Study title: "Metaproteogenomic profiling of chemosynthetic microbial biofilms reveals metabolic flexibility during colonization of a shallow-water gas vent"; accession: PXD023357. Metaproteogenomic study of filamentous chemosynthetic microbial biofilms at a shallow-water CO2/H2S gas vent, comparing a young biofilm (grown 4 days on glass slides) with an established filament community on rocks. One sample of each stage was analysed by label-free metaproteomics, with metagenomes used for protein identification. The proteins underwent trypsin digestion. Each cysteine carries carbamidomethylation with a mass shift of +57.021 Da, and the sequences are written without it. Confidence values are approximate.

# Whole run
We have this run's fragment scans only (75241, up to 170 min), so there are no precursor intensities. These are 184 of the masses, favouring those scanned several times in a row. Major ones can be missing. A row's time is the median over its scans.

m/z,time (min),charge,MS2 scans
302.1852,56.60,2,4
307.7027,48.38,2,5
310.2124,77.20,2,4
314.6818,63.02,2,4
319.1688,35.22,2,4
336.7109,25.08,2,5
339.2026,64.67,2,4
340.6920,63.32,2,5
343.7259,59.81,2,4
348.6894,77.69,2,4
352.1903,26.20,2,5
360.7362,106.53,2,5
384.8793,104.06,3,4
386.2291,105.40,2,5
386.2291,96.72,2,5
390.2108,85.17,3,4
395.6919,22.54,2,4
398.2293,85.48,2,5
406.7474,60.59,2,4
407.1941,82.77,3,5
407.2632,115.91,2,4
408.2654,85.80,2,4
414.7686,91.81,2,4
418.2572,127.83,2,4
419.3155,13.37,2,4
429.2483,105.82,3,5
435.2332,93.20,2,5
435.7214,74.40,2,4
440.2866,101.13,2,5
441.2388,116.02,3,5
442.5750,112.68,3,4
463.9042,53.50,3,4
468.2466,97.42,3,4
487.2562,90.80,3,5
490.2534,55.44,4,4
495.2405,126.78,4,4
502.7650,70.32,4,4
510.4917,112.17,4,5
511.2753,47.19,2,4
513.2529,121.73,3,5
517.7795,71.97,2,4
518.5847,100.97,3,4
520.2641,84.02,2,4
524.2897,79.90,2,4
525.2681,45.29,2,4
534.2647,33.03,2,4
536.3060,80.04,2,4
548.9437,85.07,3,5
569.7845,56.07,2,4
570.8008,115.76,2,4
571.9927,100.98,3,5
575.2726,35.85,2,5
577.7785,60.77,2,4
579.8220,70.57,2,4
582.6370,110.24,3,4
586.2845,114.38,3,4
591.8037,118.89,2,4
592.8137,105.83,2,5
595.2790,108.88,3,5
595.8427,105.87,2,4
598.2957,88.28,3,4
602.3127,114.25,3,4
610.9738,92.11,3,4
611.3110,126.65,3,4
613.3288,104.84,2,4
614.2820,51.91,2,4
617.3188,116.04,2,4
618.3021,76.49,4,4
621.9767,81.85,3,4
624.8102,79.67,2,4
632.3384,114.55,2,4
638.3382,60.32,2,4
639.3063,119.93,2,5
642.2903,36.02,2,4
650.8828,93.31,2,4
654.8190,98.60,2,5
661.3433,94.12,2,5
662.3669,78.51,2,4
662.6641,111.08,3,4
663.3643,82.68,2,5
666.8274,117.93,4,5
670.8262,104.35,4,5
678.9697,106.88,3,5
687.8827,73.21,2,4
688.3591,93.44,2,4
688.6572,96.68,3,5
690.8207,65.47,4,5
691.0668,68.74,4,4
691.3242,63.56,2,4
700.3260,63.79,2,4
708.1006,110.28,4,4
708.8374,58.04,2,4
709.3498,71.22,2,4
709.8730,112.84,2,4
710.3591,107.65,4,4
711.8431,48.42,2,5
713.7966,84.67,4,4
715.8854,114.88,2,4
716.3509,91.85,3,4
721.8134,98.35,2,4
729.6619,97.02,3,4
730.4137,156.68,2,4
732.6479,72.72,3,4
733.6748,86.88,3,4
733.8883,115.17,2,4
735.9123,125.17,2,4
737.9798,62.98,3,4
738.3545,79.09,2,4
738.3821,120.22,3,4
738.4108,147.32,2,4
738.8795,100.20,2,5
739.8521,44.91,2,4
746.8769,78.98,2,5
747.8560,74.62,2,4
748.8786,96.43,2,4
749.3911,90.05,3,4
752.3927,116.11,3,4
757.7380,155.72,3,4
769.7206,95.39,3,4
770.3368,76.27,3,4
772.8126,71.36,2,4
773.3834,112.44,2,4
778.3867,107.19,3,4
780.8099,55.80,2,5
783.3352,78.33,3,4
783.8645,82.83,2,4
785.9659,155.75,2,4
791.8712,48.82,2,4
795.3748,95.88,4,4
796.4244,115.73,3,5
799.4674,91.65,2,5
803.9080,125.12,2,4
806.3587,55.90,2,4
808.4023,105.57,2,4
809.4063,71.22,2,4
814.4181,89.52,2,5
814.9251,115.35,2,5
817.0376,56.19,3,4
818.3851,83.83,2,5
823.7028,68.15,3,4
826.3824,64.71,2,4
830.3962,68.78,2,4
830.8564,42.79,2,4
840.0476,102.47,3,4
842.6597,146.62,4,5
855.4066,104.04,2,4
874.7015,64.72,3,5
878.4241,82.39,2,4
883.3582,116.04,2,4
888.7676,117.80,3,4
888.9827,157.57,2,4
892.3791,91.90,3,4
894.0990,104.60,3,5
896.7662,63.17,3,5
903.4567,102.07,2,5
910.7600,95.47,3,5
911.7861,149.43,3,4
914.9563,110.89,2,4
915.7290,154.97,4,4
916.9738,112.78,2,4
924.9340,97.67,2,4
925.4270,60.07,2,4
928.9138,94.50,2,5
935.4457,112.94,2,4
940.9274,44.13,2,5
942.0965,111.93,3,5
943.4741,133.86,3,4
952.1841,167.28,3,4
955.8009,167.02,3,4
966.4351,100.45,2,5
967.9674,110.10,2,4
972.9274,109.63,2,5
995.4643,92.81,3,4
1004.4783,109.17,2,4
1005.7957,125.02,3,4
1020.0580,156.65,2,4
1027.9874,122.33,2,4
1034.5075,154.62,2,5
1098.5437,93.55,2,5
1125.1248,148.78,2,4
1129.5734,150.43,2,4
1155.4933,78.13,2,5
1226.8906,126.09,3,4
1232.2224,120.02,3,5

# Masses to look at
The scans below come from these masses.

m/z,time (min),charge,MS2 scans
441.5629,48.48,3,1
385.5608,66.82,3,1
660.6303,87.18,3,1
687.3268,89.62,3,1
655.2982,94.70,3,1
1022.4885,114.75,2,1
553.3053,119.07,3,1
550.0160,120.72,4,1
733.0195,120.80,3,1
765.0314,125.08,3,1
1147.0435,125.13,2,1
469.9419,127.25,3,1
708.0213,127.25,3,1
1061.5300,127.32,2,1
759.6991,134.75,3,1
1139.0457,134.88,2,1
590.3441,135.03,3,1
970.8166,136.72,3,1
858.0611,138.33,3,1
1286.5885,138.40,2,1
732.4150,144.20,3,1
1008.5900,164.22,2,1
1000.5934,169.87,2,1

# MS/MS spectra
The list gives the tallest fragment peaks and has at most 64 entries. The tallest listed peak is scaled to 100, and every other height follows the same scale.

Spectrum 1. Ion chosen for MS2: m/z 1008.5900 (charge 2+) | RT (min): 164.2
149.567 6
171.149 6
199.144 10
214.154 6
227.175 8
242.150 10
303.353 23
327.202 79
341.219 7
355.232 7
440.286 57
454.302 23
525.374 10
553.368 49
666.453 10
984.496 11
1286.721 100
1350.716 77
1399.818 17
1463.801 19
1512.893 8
What each peak is: 984.496 is y8, 1350.716 is y12, 1463.801 is y13 +L, 199.144 is b2 +VV, 327.202 is b3 +Q, 440.286 is b4 +I, 553.368 is b5 +I, 666.453 is b6 +L, 1286.721 is y12-CH4SO, 1512.893 is y14-CH4SO, 171.149 is a2, 525.374 is a5, 214.154 is int(QI-CO), 227.175 is int(II), 242.150 is int(QI), 341.219 is int(VQI), 355.232 is int(QII), 454.302 is int(VQII)
Possible peptides:
1) VVQIILPVAVPFIFTGM[+15.9949]R 90%

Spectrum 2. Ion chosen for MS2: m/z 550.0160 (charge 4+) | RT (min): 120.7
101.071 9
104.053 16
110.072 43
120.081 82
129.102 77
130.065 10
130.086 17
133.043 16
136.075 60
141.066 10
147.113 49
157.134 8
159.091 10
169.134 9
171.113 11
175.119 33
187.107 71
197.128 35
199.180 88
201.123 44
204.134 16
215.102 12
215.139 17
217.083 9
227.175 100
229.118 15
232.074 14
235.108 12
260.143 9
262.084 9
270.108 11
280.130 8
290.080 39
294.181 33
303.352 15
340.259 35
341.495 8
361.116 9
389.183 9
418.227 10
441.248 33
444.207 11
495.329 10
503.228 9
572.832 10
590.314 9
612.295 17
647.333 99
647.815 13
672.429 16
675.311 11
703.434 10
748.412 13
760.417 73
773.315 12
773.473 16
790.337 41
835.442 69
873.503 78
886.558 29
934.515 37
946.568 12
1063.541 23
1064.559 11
What each peak is: 147.113 is y1 +K, 294.181 is y2 +F, 441.248 is y3 +F, 748.412 is y6 +GHI, 835.442 is y7 +S, 418.227 is y7 2+, 934.515 is y8 +V, 612.295 is y10 2+ +CE, 647.815 is y11 2+ +A, 260.143 is b2 +MK, 389.183 is b3 +E, 675.311 is b6 +TNA, 790.337 is b7 +D, 129.102 is y1-H2O, 130.086 is y1-NH3, 773.315 is b7-NH3, 361.116 is int(ACE), 104.053 is immonium M, 110.072 is immonium H, 120.081 is immonium F, 133.043 is immonium C(cam)
Possible peptides:
1) MKETNADLACEVSGHIFFK 99%

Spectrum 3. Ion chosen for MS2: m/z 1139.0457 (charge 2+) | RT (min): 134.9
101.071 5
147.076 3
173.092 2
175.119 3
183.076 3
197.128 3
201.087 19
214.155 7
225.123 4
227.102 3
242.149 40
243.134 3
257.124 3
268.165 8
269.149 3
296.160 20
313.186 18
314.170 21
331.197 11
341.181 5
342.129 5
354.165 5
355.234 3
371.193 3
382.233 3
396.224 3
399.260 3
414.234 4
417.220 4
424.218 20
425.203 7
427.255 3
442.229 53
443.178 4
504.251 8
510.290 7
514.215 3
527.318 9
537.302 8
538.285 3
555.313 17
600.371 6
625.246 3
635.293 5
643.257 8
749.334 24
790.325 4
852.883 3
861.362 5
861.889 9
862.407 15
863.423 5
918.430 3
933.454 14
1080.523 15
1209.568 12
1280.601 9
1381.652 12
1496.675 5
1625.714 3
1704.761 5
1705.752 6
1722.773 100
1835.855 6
What each peak is: 175.119 is y1 +R, 417.220 is y3 +NQ, 504.251 is y4 +S, 635.293 is y5 +M, 749.334 is y6 +N, 933.454 is y8 +AI, 1080.523 is y9 +F, 1209.568 is y10 +E, 1280.601 is y11 +A, 1381.652 is y12 +T, 1496.675 is y13 +D, 1625.714 is y14 +E, 1722.773 is y15 +P, 861.889 is y15 2+, 1835.855 is y16 +I, 918.430 is y16 2+, 201.087 is b2 +EA, 314.170 is b3 +L, 442.229 is b4 +Q, 555.313 is b5 +I, 1704.761 is y15-H2O, 1705.752 is y15-NH3, 852.883 is y15-H2O 2+, 183.076 is b2-H2O, 296.160 is b3-H2O, 424.218 is b4-H2O, 425.203 is b4-NH3, 537.302 is b5-H2O, 538.285 is b5-NH3, 173.092 is a2, 414.234 is a4, 527.318 is a5, 214.155 is int(LQ-CO), 227.102 is int(PE), 242.149 is int(LQ), 313.186 is int(ALQ), 342.129 is int(PED), 355.234 is int(LQI), 443.178 is int(PEDT), 514.215 is int(PEDTA), 643.257 is int(PEDTAE), 101.071 is immonium Q
Possible peptides:
1) EALQIPEDTAEFAINMSNQR 99%

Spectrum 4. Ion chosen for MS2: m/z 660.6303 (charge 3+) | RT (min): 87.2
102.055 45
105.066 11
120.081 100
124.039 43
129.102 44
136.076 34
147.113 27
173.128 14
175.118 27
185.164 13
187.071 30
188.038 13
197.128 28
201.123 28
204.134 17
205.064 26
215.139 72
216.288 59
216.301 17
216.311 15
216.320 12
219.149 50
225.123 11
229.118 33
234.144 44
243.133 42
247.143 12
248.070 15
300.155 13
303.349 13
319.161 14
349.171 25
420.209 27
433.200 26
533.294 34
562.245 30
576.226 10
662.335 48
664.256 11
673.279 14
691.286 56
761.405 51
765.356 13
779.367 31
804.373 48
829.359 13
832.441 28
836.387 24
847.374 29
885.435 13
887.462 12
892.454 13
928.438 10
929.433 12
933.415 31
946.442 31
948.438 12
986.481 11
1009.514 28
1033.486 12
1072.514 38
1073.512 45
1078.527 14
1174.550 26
What each peak is: 147.113 is y1 +K, 234.144 is y2 +S, 349.171 is y3 +D, 420.209 is y4 +A, 533.294 is y5 +L, 662.335 is y6 +E, 761.405 is y7 +V, 832.441 is y8 +A, 205.064 is b2 +GM[+15.9949], 664.256 is b6, 129.102 is y1-H2O, 1072.514 is y10-H2O, 300.155 is int(EAV), 102.055 is immonium E, 1073.512 is y10-H2O isotope
Possible peptides:
1) GM[+15.9949]EDKSPEEEAVELADSK 99%

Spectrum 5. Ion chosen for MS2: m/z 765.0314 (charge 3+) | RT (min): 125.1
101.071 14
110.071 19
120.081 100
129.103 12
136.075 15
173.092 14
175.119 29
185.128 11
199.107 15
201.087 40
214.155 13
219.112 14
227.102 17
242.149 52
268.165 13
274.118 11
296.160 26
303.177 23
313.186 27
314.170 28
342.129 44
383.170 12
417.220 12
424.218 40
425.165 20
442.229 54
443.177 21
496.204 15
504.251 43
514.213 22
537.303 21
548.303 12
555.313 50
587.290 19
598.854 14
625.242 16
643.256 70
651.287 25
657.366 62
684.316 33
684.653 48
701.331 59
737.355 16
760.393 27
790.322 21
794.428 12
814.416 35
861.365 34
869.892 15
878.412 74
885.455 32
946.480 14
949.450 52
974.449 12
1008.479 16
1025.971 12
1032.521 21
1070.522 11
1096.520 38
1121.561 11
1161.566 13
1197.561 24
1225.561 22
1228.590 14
Against scan 3, this peptide measures about 16.00 Da heavier. Recurring here: scan 3's b2, b3, b4, b5, y1, y3 and y4. Shifted by that mass, divided by the ion's charge: that scan's y5 to 651.287, y8 to 949.450, y9 to 1096.520, y10 to 1225.561, y15 2+ to 869.892.
What each peak is: 175.119 is y1 +R, 303.177 is y2 +Q, 417.220 is y3 +N, 504.251 is y4 +S, 651.287 is y5 +M[+15.9949], 383.170 is y6 2+ +N, 878.412 is y7 +I, 949.450 is y8 +A, 1096.520 is y9 +F, 1225.561 is y10 +E, 869.892 is y15 2+, 201.087 is b2 +EA, 314.170 is b3 +L, 442.229 is b4 +Q, 555.313 is b5 +I, 1197.561 is b11, 587.290 is y5-CH4SO, 701.331 is y6-CH4SO, 814.416 is y7-CH4SO, 885.455 is y8-CH4SO, 1032.521 is y9-CH4SO, 1161.566 is y10-CH4SO, 861.365 is y15-NH3 2+, 296.160 is b3-H2O, 424.218 is b4-H2O, 537.303 is b5-H2O, 173.092 is a2, 185.128 is int(AL), 199.107 is int(PE-CO), 214.155 is int(LQ-CO), 219.112 is int(FA), 227.102 is int(PE), 242.149 is int(LQ), 313.186 is int(ALQ), 342.129 is int(PED), 443.177 is int(PEDT), 514.213 is int(PEDTA), 643.256 is int(PEDTAE), 101.071 is immonium Q, 120.081 is immonium F
Possible peptides:
1) EALQIPEDTAEFAINM[+15.9949]SNQR 99%

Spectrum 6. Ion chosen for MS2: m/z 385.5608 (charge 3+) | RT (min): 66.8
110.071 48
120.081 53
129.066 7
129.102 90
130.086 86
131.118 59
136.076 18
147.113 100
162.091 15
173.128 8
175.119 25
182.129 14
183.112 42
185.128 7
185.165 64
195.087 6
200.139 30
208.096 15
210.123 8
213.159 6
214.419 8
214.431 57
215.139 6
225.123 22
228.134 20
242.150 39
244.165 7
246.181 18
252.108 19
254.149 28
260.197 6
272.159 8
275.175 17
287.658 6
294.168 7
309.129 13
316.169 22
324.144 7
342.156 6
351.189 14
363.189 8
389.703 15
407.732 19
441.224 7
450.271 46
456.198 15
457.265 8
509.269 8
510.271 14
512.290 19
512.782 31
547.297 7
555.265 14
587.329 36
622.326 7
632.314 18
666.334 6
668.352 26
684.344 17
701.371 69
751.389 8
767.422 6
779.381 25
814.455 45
What each peak is: 147.113 is y1 +K, 246.181 is y2 +V, 450.271 is y4 +GF, 587.329 is y5 +H, 294.168 is y5 2+, 701.371 is y6 +N, 351.189 is y6 2+, 814.455 is y7 +I, 407.732 is y7 2+, 457.265 is y8 2+ +V, 242.150 is b2 +LQ, 129.102 is y1-H2O, 130.086 is y1-NH3, 684.344 is y6-NH3, 512.782 is y9-NH3 2+, 225.123 is b2-NH3, 185.165 is int(VI-CO), 195.087 is int(HG), 200.139 is int(QV-CO), 213.159 is int(VI), 228.134 is int(QV), 252.108 is int(NH), 309.129 is int(NHG), 342.156 is int(HGF), 441.224 is int(HGFV), 456.198 is int(NHGF), 110.071 is immonium H, 120.081 is immonium F
Possible peptides:
1) LQVINHGFVK 99%

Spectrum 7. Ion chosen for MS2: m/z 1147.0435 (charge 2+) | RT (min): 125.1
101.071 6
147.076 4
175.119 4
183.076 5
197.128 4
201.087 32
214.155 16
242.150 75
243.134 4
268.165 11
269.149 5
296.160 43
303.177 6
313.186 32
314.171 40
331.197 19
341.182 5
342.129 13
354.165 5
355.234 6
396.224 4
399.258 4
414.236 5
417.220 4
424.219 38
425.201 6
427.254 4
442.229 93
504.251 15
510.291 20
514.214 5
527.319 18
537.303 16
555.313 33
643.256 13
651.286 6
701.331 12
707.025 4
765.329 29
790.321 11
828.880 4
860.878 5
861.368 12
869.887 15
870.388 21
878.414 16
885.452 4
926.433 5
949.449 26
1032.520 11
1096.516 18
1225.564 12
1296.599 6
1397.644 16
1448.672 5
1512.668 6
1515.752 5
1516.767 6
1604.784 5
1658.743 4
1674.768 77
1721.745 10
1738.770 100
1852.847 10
Same neutral mass as scan 5, at another charge and at about the same time. Shared peaks include scan 5's y3, y4, y5, y7, y8, y9, y10 and y15 2+.
What each peak is: 175.119 is y1 +R, 303.177 is y2 +Q, 417.220 is y3 +N, 504.251 is y4 +S, 651.286 is y5 +M[+15.9949], 765.329 is y6 +N, 878.414 is y7 +I, 949.449 is y8 +A, 1096.516 is y9 +F, 1225.564 is y10 +E, 1296.599 is y11 +A, 1397.644 is y12 +T, 1512.668 is y13 +D, 1738.770 is y15 +PE, 869.887 is y15 2+, 926.433 is y16 2+ +I, 201.087 is b2 +EA, 314.171 is b3 +L, 442.229 is b4 +Q, 555.313 is b5 +I, 701.331 is y6-CH4SO, 885.452 is y8-CH4SO, 1032.520 is y9-CH4SO, 1448.672 is y13-CH4SO, 1674.768 is y15-CH4SO, 1721.745 is y15-NH3, 860.878 is y15-H2O 2+, 861.368 is y15-NH3 2+, 183.076 is b2-H2O, 296.160 is b3-H2O, 424.219 is b4-H2O, 425.201 is b4-NH3, 537.303 is b5-H2O, 414.236 is a4, 527.319 is a5, 214.155 is int(LQ-CO), 242.150 is int(LQ), 313.186 is int(ALQ), 342.129 is int(PED), 355.234 is int(LQI), 514.214 is int(PEDTA), 643.256 is int(PEDTAE), 101.071 is immonium Q, 870.388 is y15 2+ isotope
Possible peptides:
1) EALQIPEDTAEFAINM[+15.9949]SNQR 99%

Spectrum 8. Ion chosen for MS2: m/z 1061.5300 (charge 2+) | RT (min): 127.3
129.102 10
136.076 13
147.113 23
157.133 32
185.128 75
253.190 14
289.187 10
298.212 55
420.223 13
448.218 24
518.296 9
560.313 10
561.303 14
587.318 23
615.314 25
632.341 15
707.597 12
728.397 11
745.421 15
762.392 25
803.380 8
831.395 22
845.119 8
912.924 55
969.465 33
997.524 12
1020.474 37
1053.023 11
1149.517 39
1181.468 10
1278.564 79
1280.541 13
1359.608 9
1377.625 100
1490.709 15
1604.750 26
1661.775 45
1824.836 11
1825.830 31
What each peak is: 147.113 is y1 +K, 289.187 is y3 +AA, 560.313 is y5 +RD, 762.392 is y7 +AM, 1020.474 is y9 +EE, 1149.517 is y10 +E, 1278.564 is y11 +E, 1377.625 is y12 +V, 1490.709 is y13 +I, 1604.750 is y14 +N, 1661.775 is y15 +G, 831.395 is y15 2+, 1824.836 is y16 +Y, 912.924 is y16 2+, 969.465 is y17 2+ +L, 185.128 is b2 +AL, 298.212 is b3 +L, 518.296 is b5 +YG, 632.341 is b6 +N, 745.421 is b7 +I, 129.102 is y1-H2O, 1359.608 is y12-H2O, 615.314 is b6-NH3, 728.397 is b7-NH3, 157.133 is a2, 1053.023 is p-NH3 2+, 448.218 is int(LYGN), 136.076 is immonium Y
Possible peptides:
1) ALLYGNIVEEEEAMRDAAK 99%

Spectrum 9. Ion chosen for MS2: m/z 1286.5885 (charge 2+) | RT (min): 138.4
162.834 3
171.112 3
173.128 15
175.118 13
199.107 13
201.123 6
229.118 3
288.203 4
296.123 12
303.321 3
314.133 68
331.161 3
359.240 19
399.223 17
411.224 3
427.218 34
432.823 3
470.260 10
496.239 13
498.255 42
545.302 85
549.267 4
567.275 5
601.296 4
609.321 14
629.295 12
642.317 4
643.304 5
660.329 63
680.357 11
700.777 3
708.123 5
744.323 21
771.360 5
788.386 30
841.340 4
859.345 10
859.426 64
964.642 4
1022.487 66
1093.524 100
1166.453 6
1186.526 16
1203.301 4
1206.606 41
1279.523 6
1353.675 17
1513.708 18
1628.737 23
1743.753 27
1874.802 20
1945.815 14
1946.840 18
What each peak is: 175.118 is y1 +R, 288.203 is y2 +L, 359.240 is y3 +A, 545.302 is y5 +GE, 660.329 is y6 +N[+0.9840], 788.386 is y7 +Q, 859.426 is y8 +A, 1022.487 is y9 +Y, 1093.524 is y10 +A, 1186.526 is y21 2+, 201.123 is b2 +SI, 642.317 is y6-H2O, 643.304 is y6-NH3, 771.360 is y7-NH3, 173.128 is a2, 171.112 is int(VA), 229.118 is int(DL), 399.223 is int(VDLA)
Possible peptides:
1) SIPVDLAM[+15.9949]DDCFVAYAQN[+0.9840]GEALR 90%

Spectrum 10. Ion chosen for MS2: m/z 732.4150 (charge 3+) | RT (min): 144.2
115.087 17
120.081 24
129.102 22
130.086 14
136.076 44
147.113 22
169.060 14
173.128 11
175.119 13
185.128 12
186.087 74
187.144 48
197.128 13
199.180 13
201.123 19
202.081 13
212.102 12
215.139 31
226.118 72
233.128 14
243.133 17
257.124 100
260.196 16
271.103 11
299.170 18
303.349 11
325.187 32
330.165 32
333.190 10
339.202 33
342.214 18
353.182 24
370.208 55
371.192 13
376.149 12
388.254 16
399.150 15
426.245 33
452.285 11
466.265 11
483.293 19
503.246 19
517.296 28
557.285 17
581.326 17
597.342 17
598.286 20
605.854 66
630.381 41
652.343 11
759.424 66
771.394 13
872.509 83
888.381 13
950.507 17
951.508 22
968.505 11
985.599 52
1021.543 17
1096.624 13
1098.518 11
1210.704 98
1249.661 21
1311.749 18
What each peak is: 147.113 is y1 +K, 260.196 is y2 +I, 388.254 is y3 +Q, 517.296 is y4 +E, 630.381 is y5 +L, 759.424 is y6 +E, 872.509 is y7 +L, 985.599 is y8 +L, 1210.704 is y10 +PQ, 605.854 is y10 2+, 1311.749 is y11 +T, 186.087 is b2 +AN, 257.124 is b3 +A, 370.208 is b4 +L, 483.293 is b5 +I, 771.394 is b8 +SNS, 129.102 is y1-H2O, 130.086 is y1-NH3, 1096.624 is y9-NH3, 597.342 is y10-NH3 2+, 169.060 is b2-NH3, 353.182 is b4-NH3, 466.265 is b5-NH3, 968.505 is b10-NH3, 342.214 is a4, 173.128 is int(IS-CO), 185.128 is int(AL), 187.144 is int(LT-CO), 197.128 is int(LT-H2O), 201.123 is int(IS), 202.081 is int(SN), 215.139 is int(LT), 226.118 is int(PQ), 243.133 is int(LE), 299.170 is int(NAL), 339.202 is int(PQL), 371.192 is int(LEQ), 452.285 is int(PQLL), 581.326 is int(PQLLE)
Possible peptides:
1) ANALISNSLTPQLLELEQIK 99%

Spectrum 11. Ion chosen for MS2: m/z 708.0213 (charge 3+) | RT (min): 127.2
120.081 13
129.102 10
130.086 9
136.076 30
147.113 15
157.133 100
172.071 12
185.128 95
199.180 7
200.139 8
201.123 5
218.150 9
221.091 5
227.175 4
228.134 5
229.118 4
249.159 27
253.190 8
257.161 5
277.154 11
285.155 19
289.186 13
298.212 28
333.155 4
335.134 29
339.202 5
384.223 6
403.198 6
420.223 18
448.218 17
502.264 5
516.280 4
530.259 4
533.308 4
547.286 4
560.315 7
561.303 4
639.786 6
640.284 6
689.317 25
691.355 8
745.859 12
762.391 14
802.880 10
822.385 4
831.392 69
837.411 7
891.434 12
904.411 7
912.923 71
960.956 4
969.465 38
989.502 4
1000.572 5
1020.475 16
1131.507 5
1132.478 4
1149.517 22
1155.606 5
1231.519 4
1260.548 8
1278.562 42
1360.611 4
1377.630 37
Same neutral mass as scan 8, at another charge and at about the same time. The peaks in common include that scan's y7, y9, y10, y11, y12, y15 2+, y16 2+ and y17 2+.
What each peak is: 147.113 is y1 +K, 218.150 is y2 +A, 289.186 is y3 +A, 560.315 is y5 +RD, 691.355 is y6 +M, 762.391 is y7 +A, 891.434 is y8 +E, 1020.475 is y9 +E, 1149.517 is y10 +E, 1278.562 is y11 +E, 639.786 is y11 2+, 1377.630 is y12 +V, 689.317 is y12 2+, 745.859 is y13 2+ +I, 802.880 is y14 2+ +N, 831.392 is y15 2+ +G, 912.923 is y16 2+ +Y, 969.465 is y17 2+ +L, 185.128 is b2 +AL, 298.212 is b3 +L, 129.102 is y1-H2O, 130.086 is y1-NH3, 200.139 is y2-H2O, 201.123 is y2-NH3, 1131.507 is y10-H2O, 1260.548 is y11-H2O, 1360.611 is y12-NH3, 822.385 is y15-H2O 2+, 904.411 is y16-NH3 2+, 960.956 is y17-NH3 2+, 157.133 is a2, 172.071 is int(GN), 199.180 is int(LL-CO), 221.091 is int(YG), 227.175 is int(LL), 228.134 is int(NI), 229.118 is int(VE), 249.159 is int(LY-CO), 277.154 is int(LY), 285.155 is int(GNI), 335.134 is int(YGN), 384.223 is int(GNIV), 448.218 is int(LYGN), 136.076 is immonium Y, 640.284 is y11 2+ isotope
Possible peptides:
1) ALLYGNIVEEEEAMRDAAK 99%

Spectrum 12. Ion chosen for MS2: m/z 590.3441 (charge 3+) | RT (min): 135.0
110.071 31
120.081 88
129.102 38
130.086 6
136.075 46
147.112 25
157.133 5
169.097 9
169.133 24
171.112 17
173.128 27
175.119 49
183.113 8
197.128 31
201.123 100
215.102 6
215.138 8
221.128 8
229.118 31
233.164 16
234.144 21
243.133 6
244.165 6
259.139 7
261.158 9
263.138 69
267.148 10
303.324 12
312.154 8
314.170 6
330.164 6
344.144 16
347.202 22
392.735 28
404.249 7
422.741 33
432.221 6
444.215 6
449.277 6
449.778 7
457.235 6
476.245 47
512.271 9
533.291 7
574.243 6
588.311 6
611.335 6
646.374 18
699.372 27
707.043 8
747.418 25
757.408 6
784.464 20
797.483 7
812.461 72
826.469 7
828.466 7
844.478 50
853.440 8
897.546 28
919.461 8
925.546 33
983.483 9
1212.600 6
What each peak is: 147.112 is y1 +K, 234.144 is y2 +S, 404.249 is y4 +AV, 533.291 is y5 +E, 267.148 is y5 2+, 646.374 is y6 +L, 747.418 is y7 +T, 844.478 is y8 +P, 422.741 is y8 2+, 828.466 is y15 2+, 201.123 is b2 +IS, 699.372 is b6, 812.461 is b7 +L, 925.546 is b8 +L, 129.102 is y1-H2O, 130.086 is y1-NH3, 826.469 is y8-H2O, 183.113 is b2-H2O, 173.128 is a2, 784.464 is a7, 897.546 is a8, 314.170 is int(LEA), 512.271 is int(PTLEA), 611.335 is int(PTLEAV)
Possible peptides:
1) ISNIRDLLPTLEAVSK 99%

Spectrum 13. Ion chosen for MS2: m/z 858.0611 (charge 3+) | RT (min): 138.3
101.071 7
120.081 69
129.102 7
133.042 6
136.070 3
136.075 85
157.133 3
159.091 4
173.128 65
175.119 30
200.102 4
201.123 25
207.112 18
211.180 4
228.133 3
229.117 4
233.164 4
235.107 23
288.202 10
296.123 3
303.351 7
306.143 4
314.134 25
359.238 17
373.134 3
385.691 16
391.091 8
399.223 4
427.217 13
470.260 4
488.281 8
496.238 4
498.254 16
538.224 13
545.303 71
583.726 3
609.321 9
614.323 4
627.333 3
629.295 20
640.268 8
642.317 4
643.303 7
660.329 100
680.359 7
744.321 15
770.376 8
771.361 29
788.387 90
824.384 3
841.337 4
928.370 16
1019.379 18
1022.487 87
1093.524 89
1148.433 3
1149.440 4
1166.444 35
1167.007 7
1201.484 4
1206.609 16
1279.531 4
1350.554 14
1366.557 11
Same neutral mass as scan 9, in a different charge state and at about the same time. Shared peaks include scan 9's y1, y2, y3, y5, y6, y7, y9 and y10.
What each peak is: 175.119 is y1 +R, 288.202 is y2 +L, 359.238 is y3 +A, 488.281 is y4 +E, 545.303 is y5 +G, 660.329 is y6 +N[+0.9840], 788.387 is y7 +Q, 1022.487 is y9 +YA, 1093.524 is y10 +A, 201.123 is b2 +SI, 642.317 is y6-H2O, 643.303 is y6-NH3, 770.376 is y7-H2O, 771.361 is y7-NH3, 385.691 is y7-H2O 2+, 173.128 is a2, 200.102 is int(AQ), 207.112 is int(AY-CO), 229.117 is int(DL), 235.107 is int(AY), 306.143 is int(AYA), 373.134 is int(N[+0.9840]GEA), 391.091 is int(DDC), 399.223 is int(VDLA), 101.071 is immonium Q, 120.081 is immonium F, 133.042 is immonium C(cam), 136.075 is immonium Y
Possible peptides:
1) SIPVDLAM[+15.9949]DDCFVAYAQN[+0.9840]GEALR 85%

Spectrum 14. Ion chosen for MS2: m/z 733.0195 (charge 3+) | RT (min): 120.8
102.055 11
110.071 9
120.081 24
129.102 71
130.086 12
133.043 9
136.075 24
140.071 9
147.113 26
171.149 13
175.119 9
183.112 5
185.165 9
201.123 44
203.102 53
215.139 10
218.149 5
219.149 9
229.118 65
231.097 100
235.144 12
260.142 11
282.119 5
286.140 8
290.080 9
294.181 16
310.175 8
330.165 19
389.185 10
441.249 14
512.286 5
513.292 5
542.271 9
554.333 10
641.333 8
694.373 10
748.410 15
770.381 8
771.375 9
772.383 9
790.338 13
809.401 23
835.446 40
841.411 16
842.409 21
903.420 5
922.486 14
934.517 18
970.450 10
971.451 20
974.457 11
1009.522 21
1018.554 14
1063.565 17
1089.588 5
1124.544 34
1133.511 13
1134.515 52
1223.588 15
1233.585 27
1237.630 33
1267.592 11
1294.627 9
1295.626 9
The same neutral mass as scan 2, in a different charge state and at about the same time. The peaks in common include scan 2's b3, b7, y1, y2, y3, y6, y7 and y8.
What each peak is: 147.113 is y1 +K, 294.181 is y2 +F, 441.249 is y3 +F, 554.333 is y4 +I, 748.410 is y6 +GH, 835.446 is y7 +S, 934.517 is y8 +V, 1063.565 is y9 +E, 1223.588 is y10 +C, 1294.627 is y11 +A, 260.142 is b2 +MK, 389.185 is b3 +E, 790.338 is b7, 903.420 is b8 +L, 974.457 is b9 +A, 129.102 is y1-H2O, 130.086 is y1-NH3, 282.119 is int(SGH), 102.055 is immonium E, 110.071 is immonium H, 120.081 is immonium F, 133.043 is immonium C(cam), 1295.626 is y11 isotope
Possible peptides:
1) MKETNADLACEVSGHIFFK 99%
Another precursor seems to contribute: TEVYEAEEFFAK/2 at m/z 731.84, with 218.149 is y2, 231.097 is b2, 330.165 is b3, 512.286 is y4, 641.333 is y5, 841.411 is y7, 970.450 is y8, 1133.511 is y9

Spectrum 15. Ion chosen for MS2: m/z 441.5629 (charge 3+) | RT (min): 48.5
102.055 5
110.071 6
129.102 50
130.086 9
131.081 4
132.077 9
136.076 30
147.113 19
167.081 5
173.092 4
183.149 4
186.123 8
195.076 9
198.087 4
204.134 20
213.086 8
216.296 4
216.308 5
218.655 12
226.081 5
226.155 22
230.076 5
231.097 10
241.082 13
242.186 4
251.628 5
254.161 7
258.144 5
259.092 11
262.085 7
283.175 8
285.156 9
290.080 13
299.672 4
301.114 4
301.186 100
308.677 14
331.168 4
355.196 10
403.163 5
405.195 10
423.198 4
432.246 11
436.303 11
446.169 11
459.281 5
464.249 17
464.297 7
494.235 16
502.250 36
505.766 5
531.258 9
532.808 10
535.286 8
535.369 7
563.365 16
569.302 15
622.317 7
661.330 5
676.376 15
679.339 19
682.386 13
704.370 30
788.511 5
What each peak is: 147.113 is y1 +K, 204.134 is y2 +G, 301.186 is y3 +P, 464.249 is y4 +Y, 535.286 is y5 +A, 622.317 is y6 +S, 679.339 is y7 +G, 242.186 is b2 +IK, 531.258 is b4 +CE, 129.102 is y1-H2O, 130.086 is y1-NH3, 186.123 is y2-H2O, 283.175 is y3-H2O, 661.330 is y7-H2O, 331.168 is y7-H2O 2+, 258.144 is int(IGS), 403.163 is int(CEI), 102.055 is immonium E, 136.076 is immonium Y
Possible peptides:
1) IKCEIGSAYPGK 99%

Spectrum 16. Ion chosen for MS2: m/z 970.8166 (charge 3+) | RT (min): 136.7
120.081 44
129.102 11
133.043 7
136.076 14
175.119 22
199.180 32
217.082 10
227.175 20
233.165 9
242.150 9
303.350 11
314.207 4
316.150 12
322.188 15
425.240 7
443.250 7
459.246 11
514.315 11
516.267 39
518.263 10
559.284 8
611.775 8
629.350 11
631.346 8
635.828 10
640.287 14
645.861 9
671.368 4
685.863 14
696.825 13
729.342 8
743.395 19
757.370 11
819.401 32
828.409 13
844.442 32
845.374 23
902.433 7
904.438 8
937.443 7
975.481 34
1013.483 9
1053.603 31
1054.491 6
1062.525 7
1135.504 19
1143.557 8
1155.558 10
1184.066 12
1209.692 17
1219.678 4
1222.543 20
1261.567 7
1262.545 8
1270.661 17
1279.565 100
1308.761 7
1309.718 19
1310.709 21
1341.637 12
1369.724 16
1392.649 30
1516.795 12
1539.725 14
What each peak is: 175.119 is y1 +R, 322.188 is y2 +F, 459.246 is y3 +H, 516.267 is y4 +G, 629.350 is y5 +I, 743.395 is y6 +N, 844.442 is y7 +T, 975.481 is y8 +M, 1135.504 is y9 +C, 1222.543 is y10 +S, 611.775 is y10 2+, 1279.565 is y11 +G, 640.287 is y11 2+, 1392.649 is y12 +I, 696.825 is y12 2+, 1539.725 is y13 +F, 685.863 is b13 2+, 1261.567 is y11-H2O, 1262.545 is y11-NH3, 217.082 is int(SE), 316.150 is int(SEV), 120.081 is immonium F, 133.043 is immonium C(cam)
Possible peptides:
1) KLSEVAGDKVDEVFIGSCMTNIGHFR picked at isotope +1 99%

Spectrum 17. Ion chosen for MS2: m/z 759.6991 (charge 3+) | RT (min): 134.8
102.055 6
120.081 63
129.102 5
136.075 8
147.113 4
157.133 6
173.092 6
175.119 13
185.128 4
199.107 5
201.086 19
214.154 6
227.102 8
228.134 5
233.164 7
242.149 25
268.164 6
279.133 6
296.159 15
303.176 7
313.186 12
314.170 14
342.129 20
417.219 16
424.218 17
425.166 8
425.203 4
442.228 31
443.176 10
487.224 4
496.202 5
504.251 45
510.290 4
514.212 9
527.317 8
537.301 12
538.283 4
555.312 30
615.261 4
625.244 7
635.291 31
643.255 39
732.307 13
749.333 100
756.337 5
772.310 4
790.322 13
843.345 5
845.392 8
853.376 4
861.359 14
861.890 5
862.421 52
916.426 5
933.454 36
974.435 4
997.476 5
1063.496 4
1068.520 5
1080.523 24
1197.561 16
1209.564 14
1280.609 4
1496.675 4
Same neutral mass as scan 3, at another charge and at about the same time. Shared peaks include that scan's y5, y6, y8, y9, y10, y11, y13 and y15 2+.
What each peak is: 175.119 is y1 +R, 303.176 is y2 +Q, 417.219 is y3 +N, 504.251 is y4 +S, 635.291 is y5 +M, 749.333 is y6 +N, 862.421 is y7 +I, 933.454 is y8 +A, 1080.523 is y9 +F, 1209.564 is y10 +E, 1280.609 is y11 +A, 1496.675 is y13 +DT, 861.890 is y15 2+ +PE, 201.086 is b2 +EA, 314.170 is b3 +L, 442.228 is b4 +Q, 555.312 is b5 +I, 997.476 is b9, 1068.520 is b10 +A, 1197.561 is b11 +E, 487.224 is y4-NH3, 732.307 is y6-NH3, 845.392 is y7-NH3, 916.426 is y8-NH3, 1063.496 is y9-NH3, 853.376 is y15-NH3 2+, 296.159 is b3-H2O, 424.218 is b4-H2O, 425.203 is b4-NH3, 537.301 is b5-H2O, 538.283 is b5-NH3, 102.055 is a1, 173.092 is a2, 527.317 is a5, 157.133 is int(AL-CO), 185.128 is int(AL), 199.107 is int(PE-CO), 214.154 is int(LQ-CO), 227.102 is int(PE), 228.134 is int(IN), 242.149 is int(LQ), 313.186 is int(ALQ), 342.129 is int(PED), 443.176 is int(PEDT), 514.212 is int(PEDTA), 643.255 is int(PEDTAE), 120.081 is immonium F
Possible peptides:
1) EALQIPEDTAEFAINMSNQR 99%

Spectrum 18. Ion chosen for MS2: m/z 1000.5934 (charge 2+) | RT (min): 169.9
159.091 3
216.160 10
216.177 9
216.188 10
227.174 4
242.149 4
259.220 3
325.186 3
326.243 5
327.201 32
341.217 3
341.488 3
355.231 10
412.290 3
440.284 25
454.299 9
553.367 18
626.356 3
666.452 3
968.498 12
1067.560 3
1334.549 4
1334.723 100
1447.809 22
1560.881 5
Against scan 1, the neutral mass is about 15.99 Da lighter. Shared peaks include that scan's b3, b4, b5 and b6. Shifted by that mass: that scan's y8 to 968.498, y12 to 1334.723, y13 to 1447.809.
What each peak is: 968.498 is y8, 1067.560 is y9 +V, 1334.723 is y12 +PVA, 1447.809 is y13 +L, 1560.881 is y14 +I, 327.201 is b3 +VVQ, 440.284 is b4 +I, 553.367 is b5 +I, 666.452 is b6 +L, 412.290 is a4, 227.174 is int(II), 242.149 is int(QI), 341.217 is int(VQI), 355.231 is int(QII), 454.299 is int(VQII)
Possible peptides:
1) VVQIILPVAVPFIFTGMR 90%

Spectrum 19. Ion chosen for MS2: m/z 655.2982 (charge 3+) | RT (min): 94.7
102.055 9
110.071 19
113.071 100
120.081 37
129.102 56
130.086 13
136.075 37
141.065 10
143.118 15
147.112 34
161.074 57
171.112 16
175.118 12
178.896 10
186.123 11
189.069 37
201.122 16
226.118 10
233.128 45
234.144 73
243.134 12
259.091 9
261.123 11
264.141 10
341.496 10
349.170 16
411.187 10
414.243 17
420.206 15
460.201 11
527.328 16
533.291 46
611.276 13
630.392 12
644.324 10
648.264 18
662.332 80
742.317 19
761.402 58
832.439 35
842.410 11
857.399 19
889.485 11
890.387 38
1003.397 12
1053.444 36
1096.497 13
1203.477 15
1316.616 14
Compared with scan 4, the neutral mass is about 16.00 Da lighter. Recurring here: scan 4's y1, y2, y3, y4, y5, y6, y7 and y8. Shifted by that mass: that scan's b2 to 189.069, b6 to 648.264.
What each peak is: 147.112 is y1 +K, 234.144 is y2 +S, 349.170 is y3 +D, 420.206 is y4 +A, 533.291 is y5 +L, 662.332 is y6 +E, 761.402 is y7 +V, 832.439 is y8 +A, 1316.616 is y12, 189.069 is b2 +GM, 648.264 is b6, 1003.397 is b9 +PEE, 1203.477 is b11 +EA, 129.102 is y1-H2O, 130.086 is y1-NH3, 644.324 is y6-H2O, 161.074 is a2, 143.118 is int(AV-CO), 171.112 is int(AV), 243.134 is int(EL), 259.091 is int(EE), 460.201 is int(EDKS), 102.055 is immonium E
Possible peptides:
1) GMEDKSPEEEAVELADSK 99%

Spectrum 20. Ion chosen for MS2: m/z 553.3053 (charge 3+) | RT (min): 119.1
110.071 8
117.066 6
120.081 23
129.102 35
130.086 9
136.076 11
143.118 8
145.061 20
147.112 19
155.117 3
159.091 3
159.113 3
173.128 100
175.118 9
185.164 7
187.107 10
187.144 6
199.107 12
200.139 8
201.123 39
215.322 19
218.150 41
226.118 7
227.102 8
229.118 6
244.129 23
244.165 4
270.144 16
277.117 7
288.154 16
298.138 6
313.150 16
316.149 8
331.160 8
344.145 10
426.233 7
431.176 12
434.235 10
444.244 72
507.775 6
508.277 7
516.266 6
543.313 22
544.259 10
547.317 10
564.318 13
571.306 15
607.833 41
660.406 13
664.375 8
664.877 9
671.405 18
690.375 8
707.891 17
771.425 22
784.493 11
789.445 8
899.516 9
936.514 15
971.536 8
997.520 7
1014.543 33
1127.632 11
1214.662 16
What each peak is: 147.112 is y1 +K, 218.150 is y2 +A, 543.313 is y5 +VPE, 671.405 is y6 +K, 784.493 is y7 +I, 899.516 is y8 +D, 1014.543 is y9 +D, 507.775 is y9 2+, 1127.632 is y10 +I, 564.318 is y10 2+, 664.375 is y12 2+ +IS, 707.891 is y13 2+ +S, 145.061 is b2 +SG, 244.129 is b3 +V, 331.160 is b4 +S, 444.244 is b5 +I, 1214.662 is b12, 607.833 is b12 2+, 129.102 is y1-H2O, 130.086 is y1-NH3, 200.139 is y2-H2O, 201.123 is y2-NH3, 997.520 is y9-NH3, 226.118 is b3-H2O, 313.150 is b4-H2O, 426.233 is b5-H2O, 117.066 is a2, 159.113 is int(VS-CO), 187.107 is int(VS), 199.107 is int(PE-CO), 227.102 is int(PE), 229.118 is int(ID), 270.144 is int(SIS-H2O), 288.154 is int(SIS), 298.138 is int(PEA), 316.149 is int(SID), 344.145 is int(IDD), 431.176 is int(SIDD), 508.277 is y9 2+ isotope, 664.877 is y12 2+ isotope
Possible peptides:
1) SGVSISIDDIKVPEAK 99%

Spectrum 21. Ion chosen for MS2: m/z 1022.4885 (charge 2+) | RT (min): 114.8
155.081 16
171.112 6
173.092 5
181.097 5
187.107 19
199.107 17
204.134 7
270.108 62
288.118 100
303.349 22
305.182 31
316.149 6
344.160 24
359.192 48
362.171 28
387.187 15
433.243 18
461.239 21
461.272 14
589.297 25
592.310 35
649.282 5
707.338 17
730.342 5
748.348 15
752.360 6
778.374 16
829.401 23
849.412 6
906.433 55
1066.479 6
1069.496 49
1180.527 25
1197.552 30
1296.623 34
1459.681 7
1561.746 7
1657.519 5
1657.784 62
What each peak is: 204.134 is y2 +GK, 305.182 is y3 +T, 461.272 is y5 +GV, 592.310 is y6 +M, 707.338 is y7 +D, 778.374 is y8 +A, 849.412 is y9 +A, 906.433 is y10 +G, 1069.496 is y11 +Y, 1197.552 is y12 +Q, 1296.623 is y13 +V, 1459.681 is y14 +Y, 730.342 is y14 2+, 1657.784 is y16 +PT, 829.401 is y16 2+, 173.092 is b2 +AT, 288.118 is b3 +D, 387.187 is b4 +V, 748.348 is b7 +PTY, 187.107 is y2-NH3, 1180.527 is y12-NH3, 155.081 is b2-H2O, 270.108 is b3-H2O, 359.192 is a4, 171.112 is int(PT-CO), 181.097 is int(PT-H2O), 199.107 is int(PT), 316.149 is int(TDV), 344.160 is int(PTY-H2O), 362.171 is int(PTY), 461.239 is int(VPTY), 589.297 is int(PTYVQ), 752.360 is int(PTYVQY)
Possible peptides:
1) ATDVPTYVQYGAADMGVTGK 99%

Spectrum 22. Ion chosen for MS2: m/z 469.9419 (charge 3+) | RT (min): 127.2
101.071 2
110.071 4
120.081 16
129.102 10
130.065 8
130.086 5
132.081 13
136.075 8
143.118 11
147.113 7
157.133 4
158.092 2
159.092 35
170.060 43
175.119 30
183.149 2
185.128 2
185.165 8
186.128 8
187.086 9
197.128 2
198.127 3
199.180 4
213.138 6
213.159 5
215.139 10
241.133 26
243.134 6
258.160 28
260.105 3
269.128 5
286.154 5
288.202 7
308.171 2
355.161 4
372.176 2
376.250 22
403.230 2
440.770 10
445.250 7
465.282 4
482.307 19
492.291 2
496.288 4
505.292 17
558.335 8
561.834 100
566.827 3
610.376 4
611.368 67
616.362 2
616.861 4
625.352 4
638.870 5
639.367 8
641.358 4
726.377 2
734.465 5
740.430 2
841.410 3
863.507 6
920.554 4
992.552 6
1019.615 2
What each peak is: 175.119 is y1 +R, 288.202 is y2 +I, 482.307 is y4 +PP, 376.250 is y6 2+ +LR, 440.770 is y7 2+ +E, 505.292 is y8 2+ +E, 561.834 is y9 2+ +L, 611.368 is y10 2+ +V, 286.154 is b2 +WV, 158.092 is y1-NH3, 465.282 is y4-NH3, 734.465 is y6-NH3, 863.507 is y7-NH3, 992.552 is y8-NH3, 496.288 is y8-H2O 2+, 258.160 is a2, 185.165 is int(VL-CO), 213.159 is int(VL), 215.139 is int(LE-CO), 243.134 is int(LE), 372.176 is int(LEE), 159.092 is immonium W
Possible peptides:
1) WVLEELRPPIR 99%

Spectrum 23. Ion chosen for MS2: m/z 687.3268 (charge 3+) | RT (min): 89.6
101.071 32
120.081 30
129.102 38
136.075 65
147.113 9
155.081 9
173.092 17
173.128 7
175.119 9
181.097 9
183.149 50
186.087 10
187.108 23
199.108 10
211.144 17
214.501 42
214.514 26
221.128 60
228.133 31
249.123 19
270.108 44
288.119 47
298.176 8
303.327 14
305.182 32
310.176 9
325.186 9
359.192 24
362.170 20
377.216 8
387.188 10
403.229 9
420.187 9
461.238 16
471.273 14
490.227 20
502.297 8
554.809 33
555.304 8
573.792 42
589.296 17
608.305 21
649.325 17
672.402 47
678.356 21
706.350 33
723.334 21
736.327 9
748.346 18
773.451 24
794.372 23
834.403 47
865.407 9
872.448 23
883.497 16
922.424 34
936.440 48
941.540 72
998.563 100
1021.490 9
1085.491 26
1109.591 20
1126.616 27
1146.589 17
Compared with scan 21, this peptide measures about 16.00 Da heavier. Shared peaks include scan 21's b2, b3, b4, b7 and y3. Moved by the same mass: scan 21's y6 to 608.305, y7 to 723.334, y8 to 794.372, y9 to 865.407, y10 to 922.424.
What each peak is: 147.113 is y1 +K, 305.182 is y3 +TG, 608.305 is y6 +M[+15.9949]GV, 723.334 is y7 +D, 362.170 is y7 2+, 794.372 is y8 +A, 865.407 is y9 +A, 922.424 is y10 +G, 1085.491 is y11 +Y, 173.092 is b2 +AT, 288.119 is b3 +D, 387.188 is b4 +V, 748.346 is b7 +PTY, 129.102 is y1-H2O, 187.108 is y2-NH3, 1021.490 is y11-CH4SO, 155.081 is b2-H2O, 270.108 is b3-H2O, 359.192 is a4, 298.176 is int(VPT), 420.187 is int(QYGA), 461.238 is int(VPTY), 589.296 is int(PTYVQ), 101.071 is immonium Q, 136.075 is immonium Y
Possible peptides:
1) ATDVPTYVQYGAADM[+15.9949]GVTGK 99%

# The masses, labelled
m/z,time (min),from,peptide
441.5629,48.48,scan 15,IKCEIGSAYPGK
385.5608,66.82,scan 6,LQVINHGFVK
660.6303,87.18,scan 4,GM[+15.9949]EDKSPEEEAVELADSK
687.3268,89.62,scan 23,ATDVPTYVQYGAADM[+15.9949]GVTGK
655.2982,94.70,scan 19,GMEDKSPEEEAVELADSK
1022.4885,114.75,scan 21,ATDVPTYVQYGAADMGVTGK
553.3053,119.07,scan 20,SGVSISIDDIKVPEAK
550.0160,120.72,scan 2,MKETNADLACEVSGHIFFK
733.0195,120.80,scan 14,MKETNADLACEVSGHIFFK
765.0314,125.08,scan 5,EALQIPEDTAEFAINM[+15.9949]SNQR
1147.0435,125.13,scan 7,EALQIPEDTAEFAINM[+15.9949]SNQR
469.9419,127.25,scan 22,WVLEELRPPIR
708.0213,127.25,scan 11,ALLYGNIVEEEEAMRDAAK
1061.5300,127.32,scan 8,ALLYGNIVEEEEAMRDAAK
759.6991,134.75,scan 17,EALQIPEDTAEFAINMSNQR
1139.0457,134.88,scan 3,EALQIPEDTAEFAINMSNQR
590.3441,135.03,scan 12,ISNIRDLLPTLEAVSK
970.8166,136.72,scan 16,KLSEVAGDKVDEVFIGSCMTNIGHFR picked at isotope +1
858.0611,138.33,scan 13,SIPVDLAM[+15.9949]DDCFVAYAQN[+0.9840]GEALR
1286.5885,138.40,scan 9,SIPVDLAM[+15.9949]DDCFVAYAQN[+0.9840]GEALR
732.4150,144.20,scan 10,ANALISNSLTPQLLELEQIK
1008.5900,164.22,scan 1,VVQIILPVAVPFIFTGM[+15.9949]R
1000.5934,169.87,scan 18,VVQIILPVAVPFIFTGMR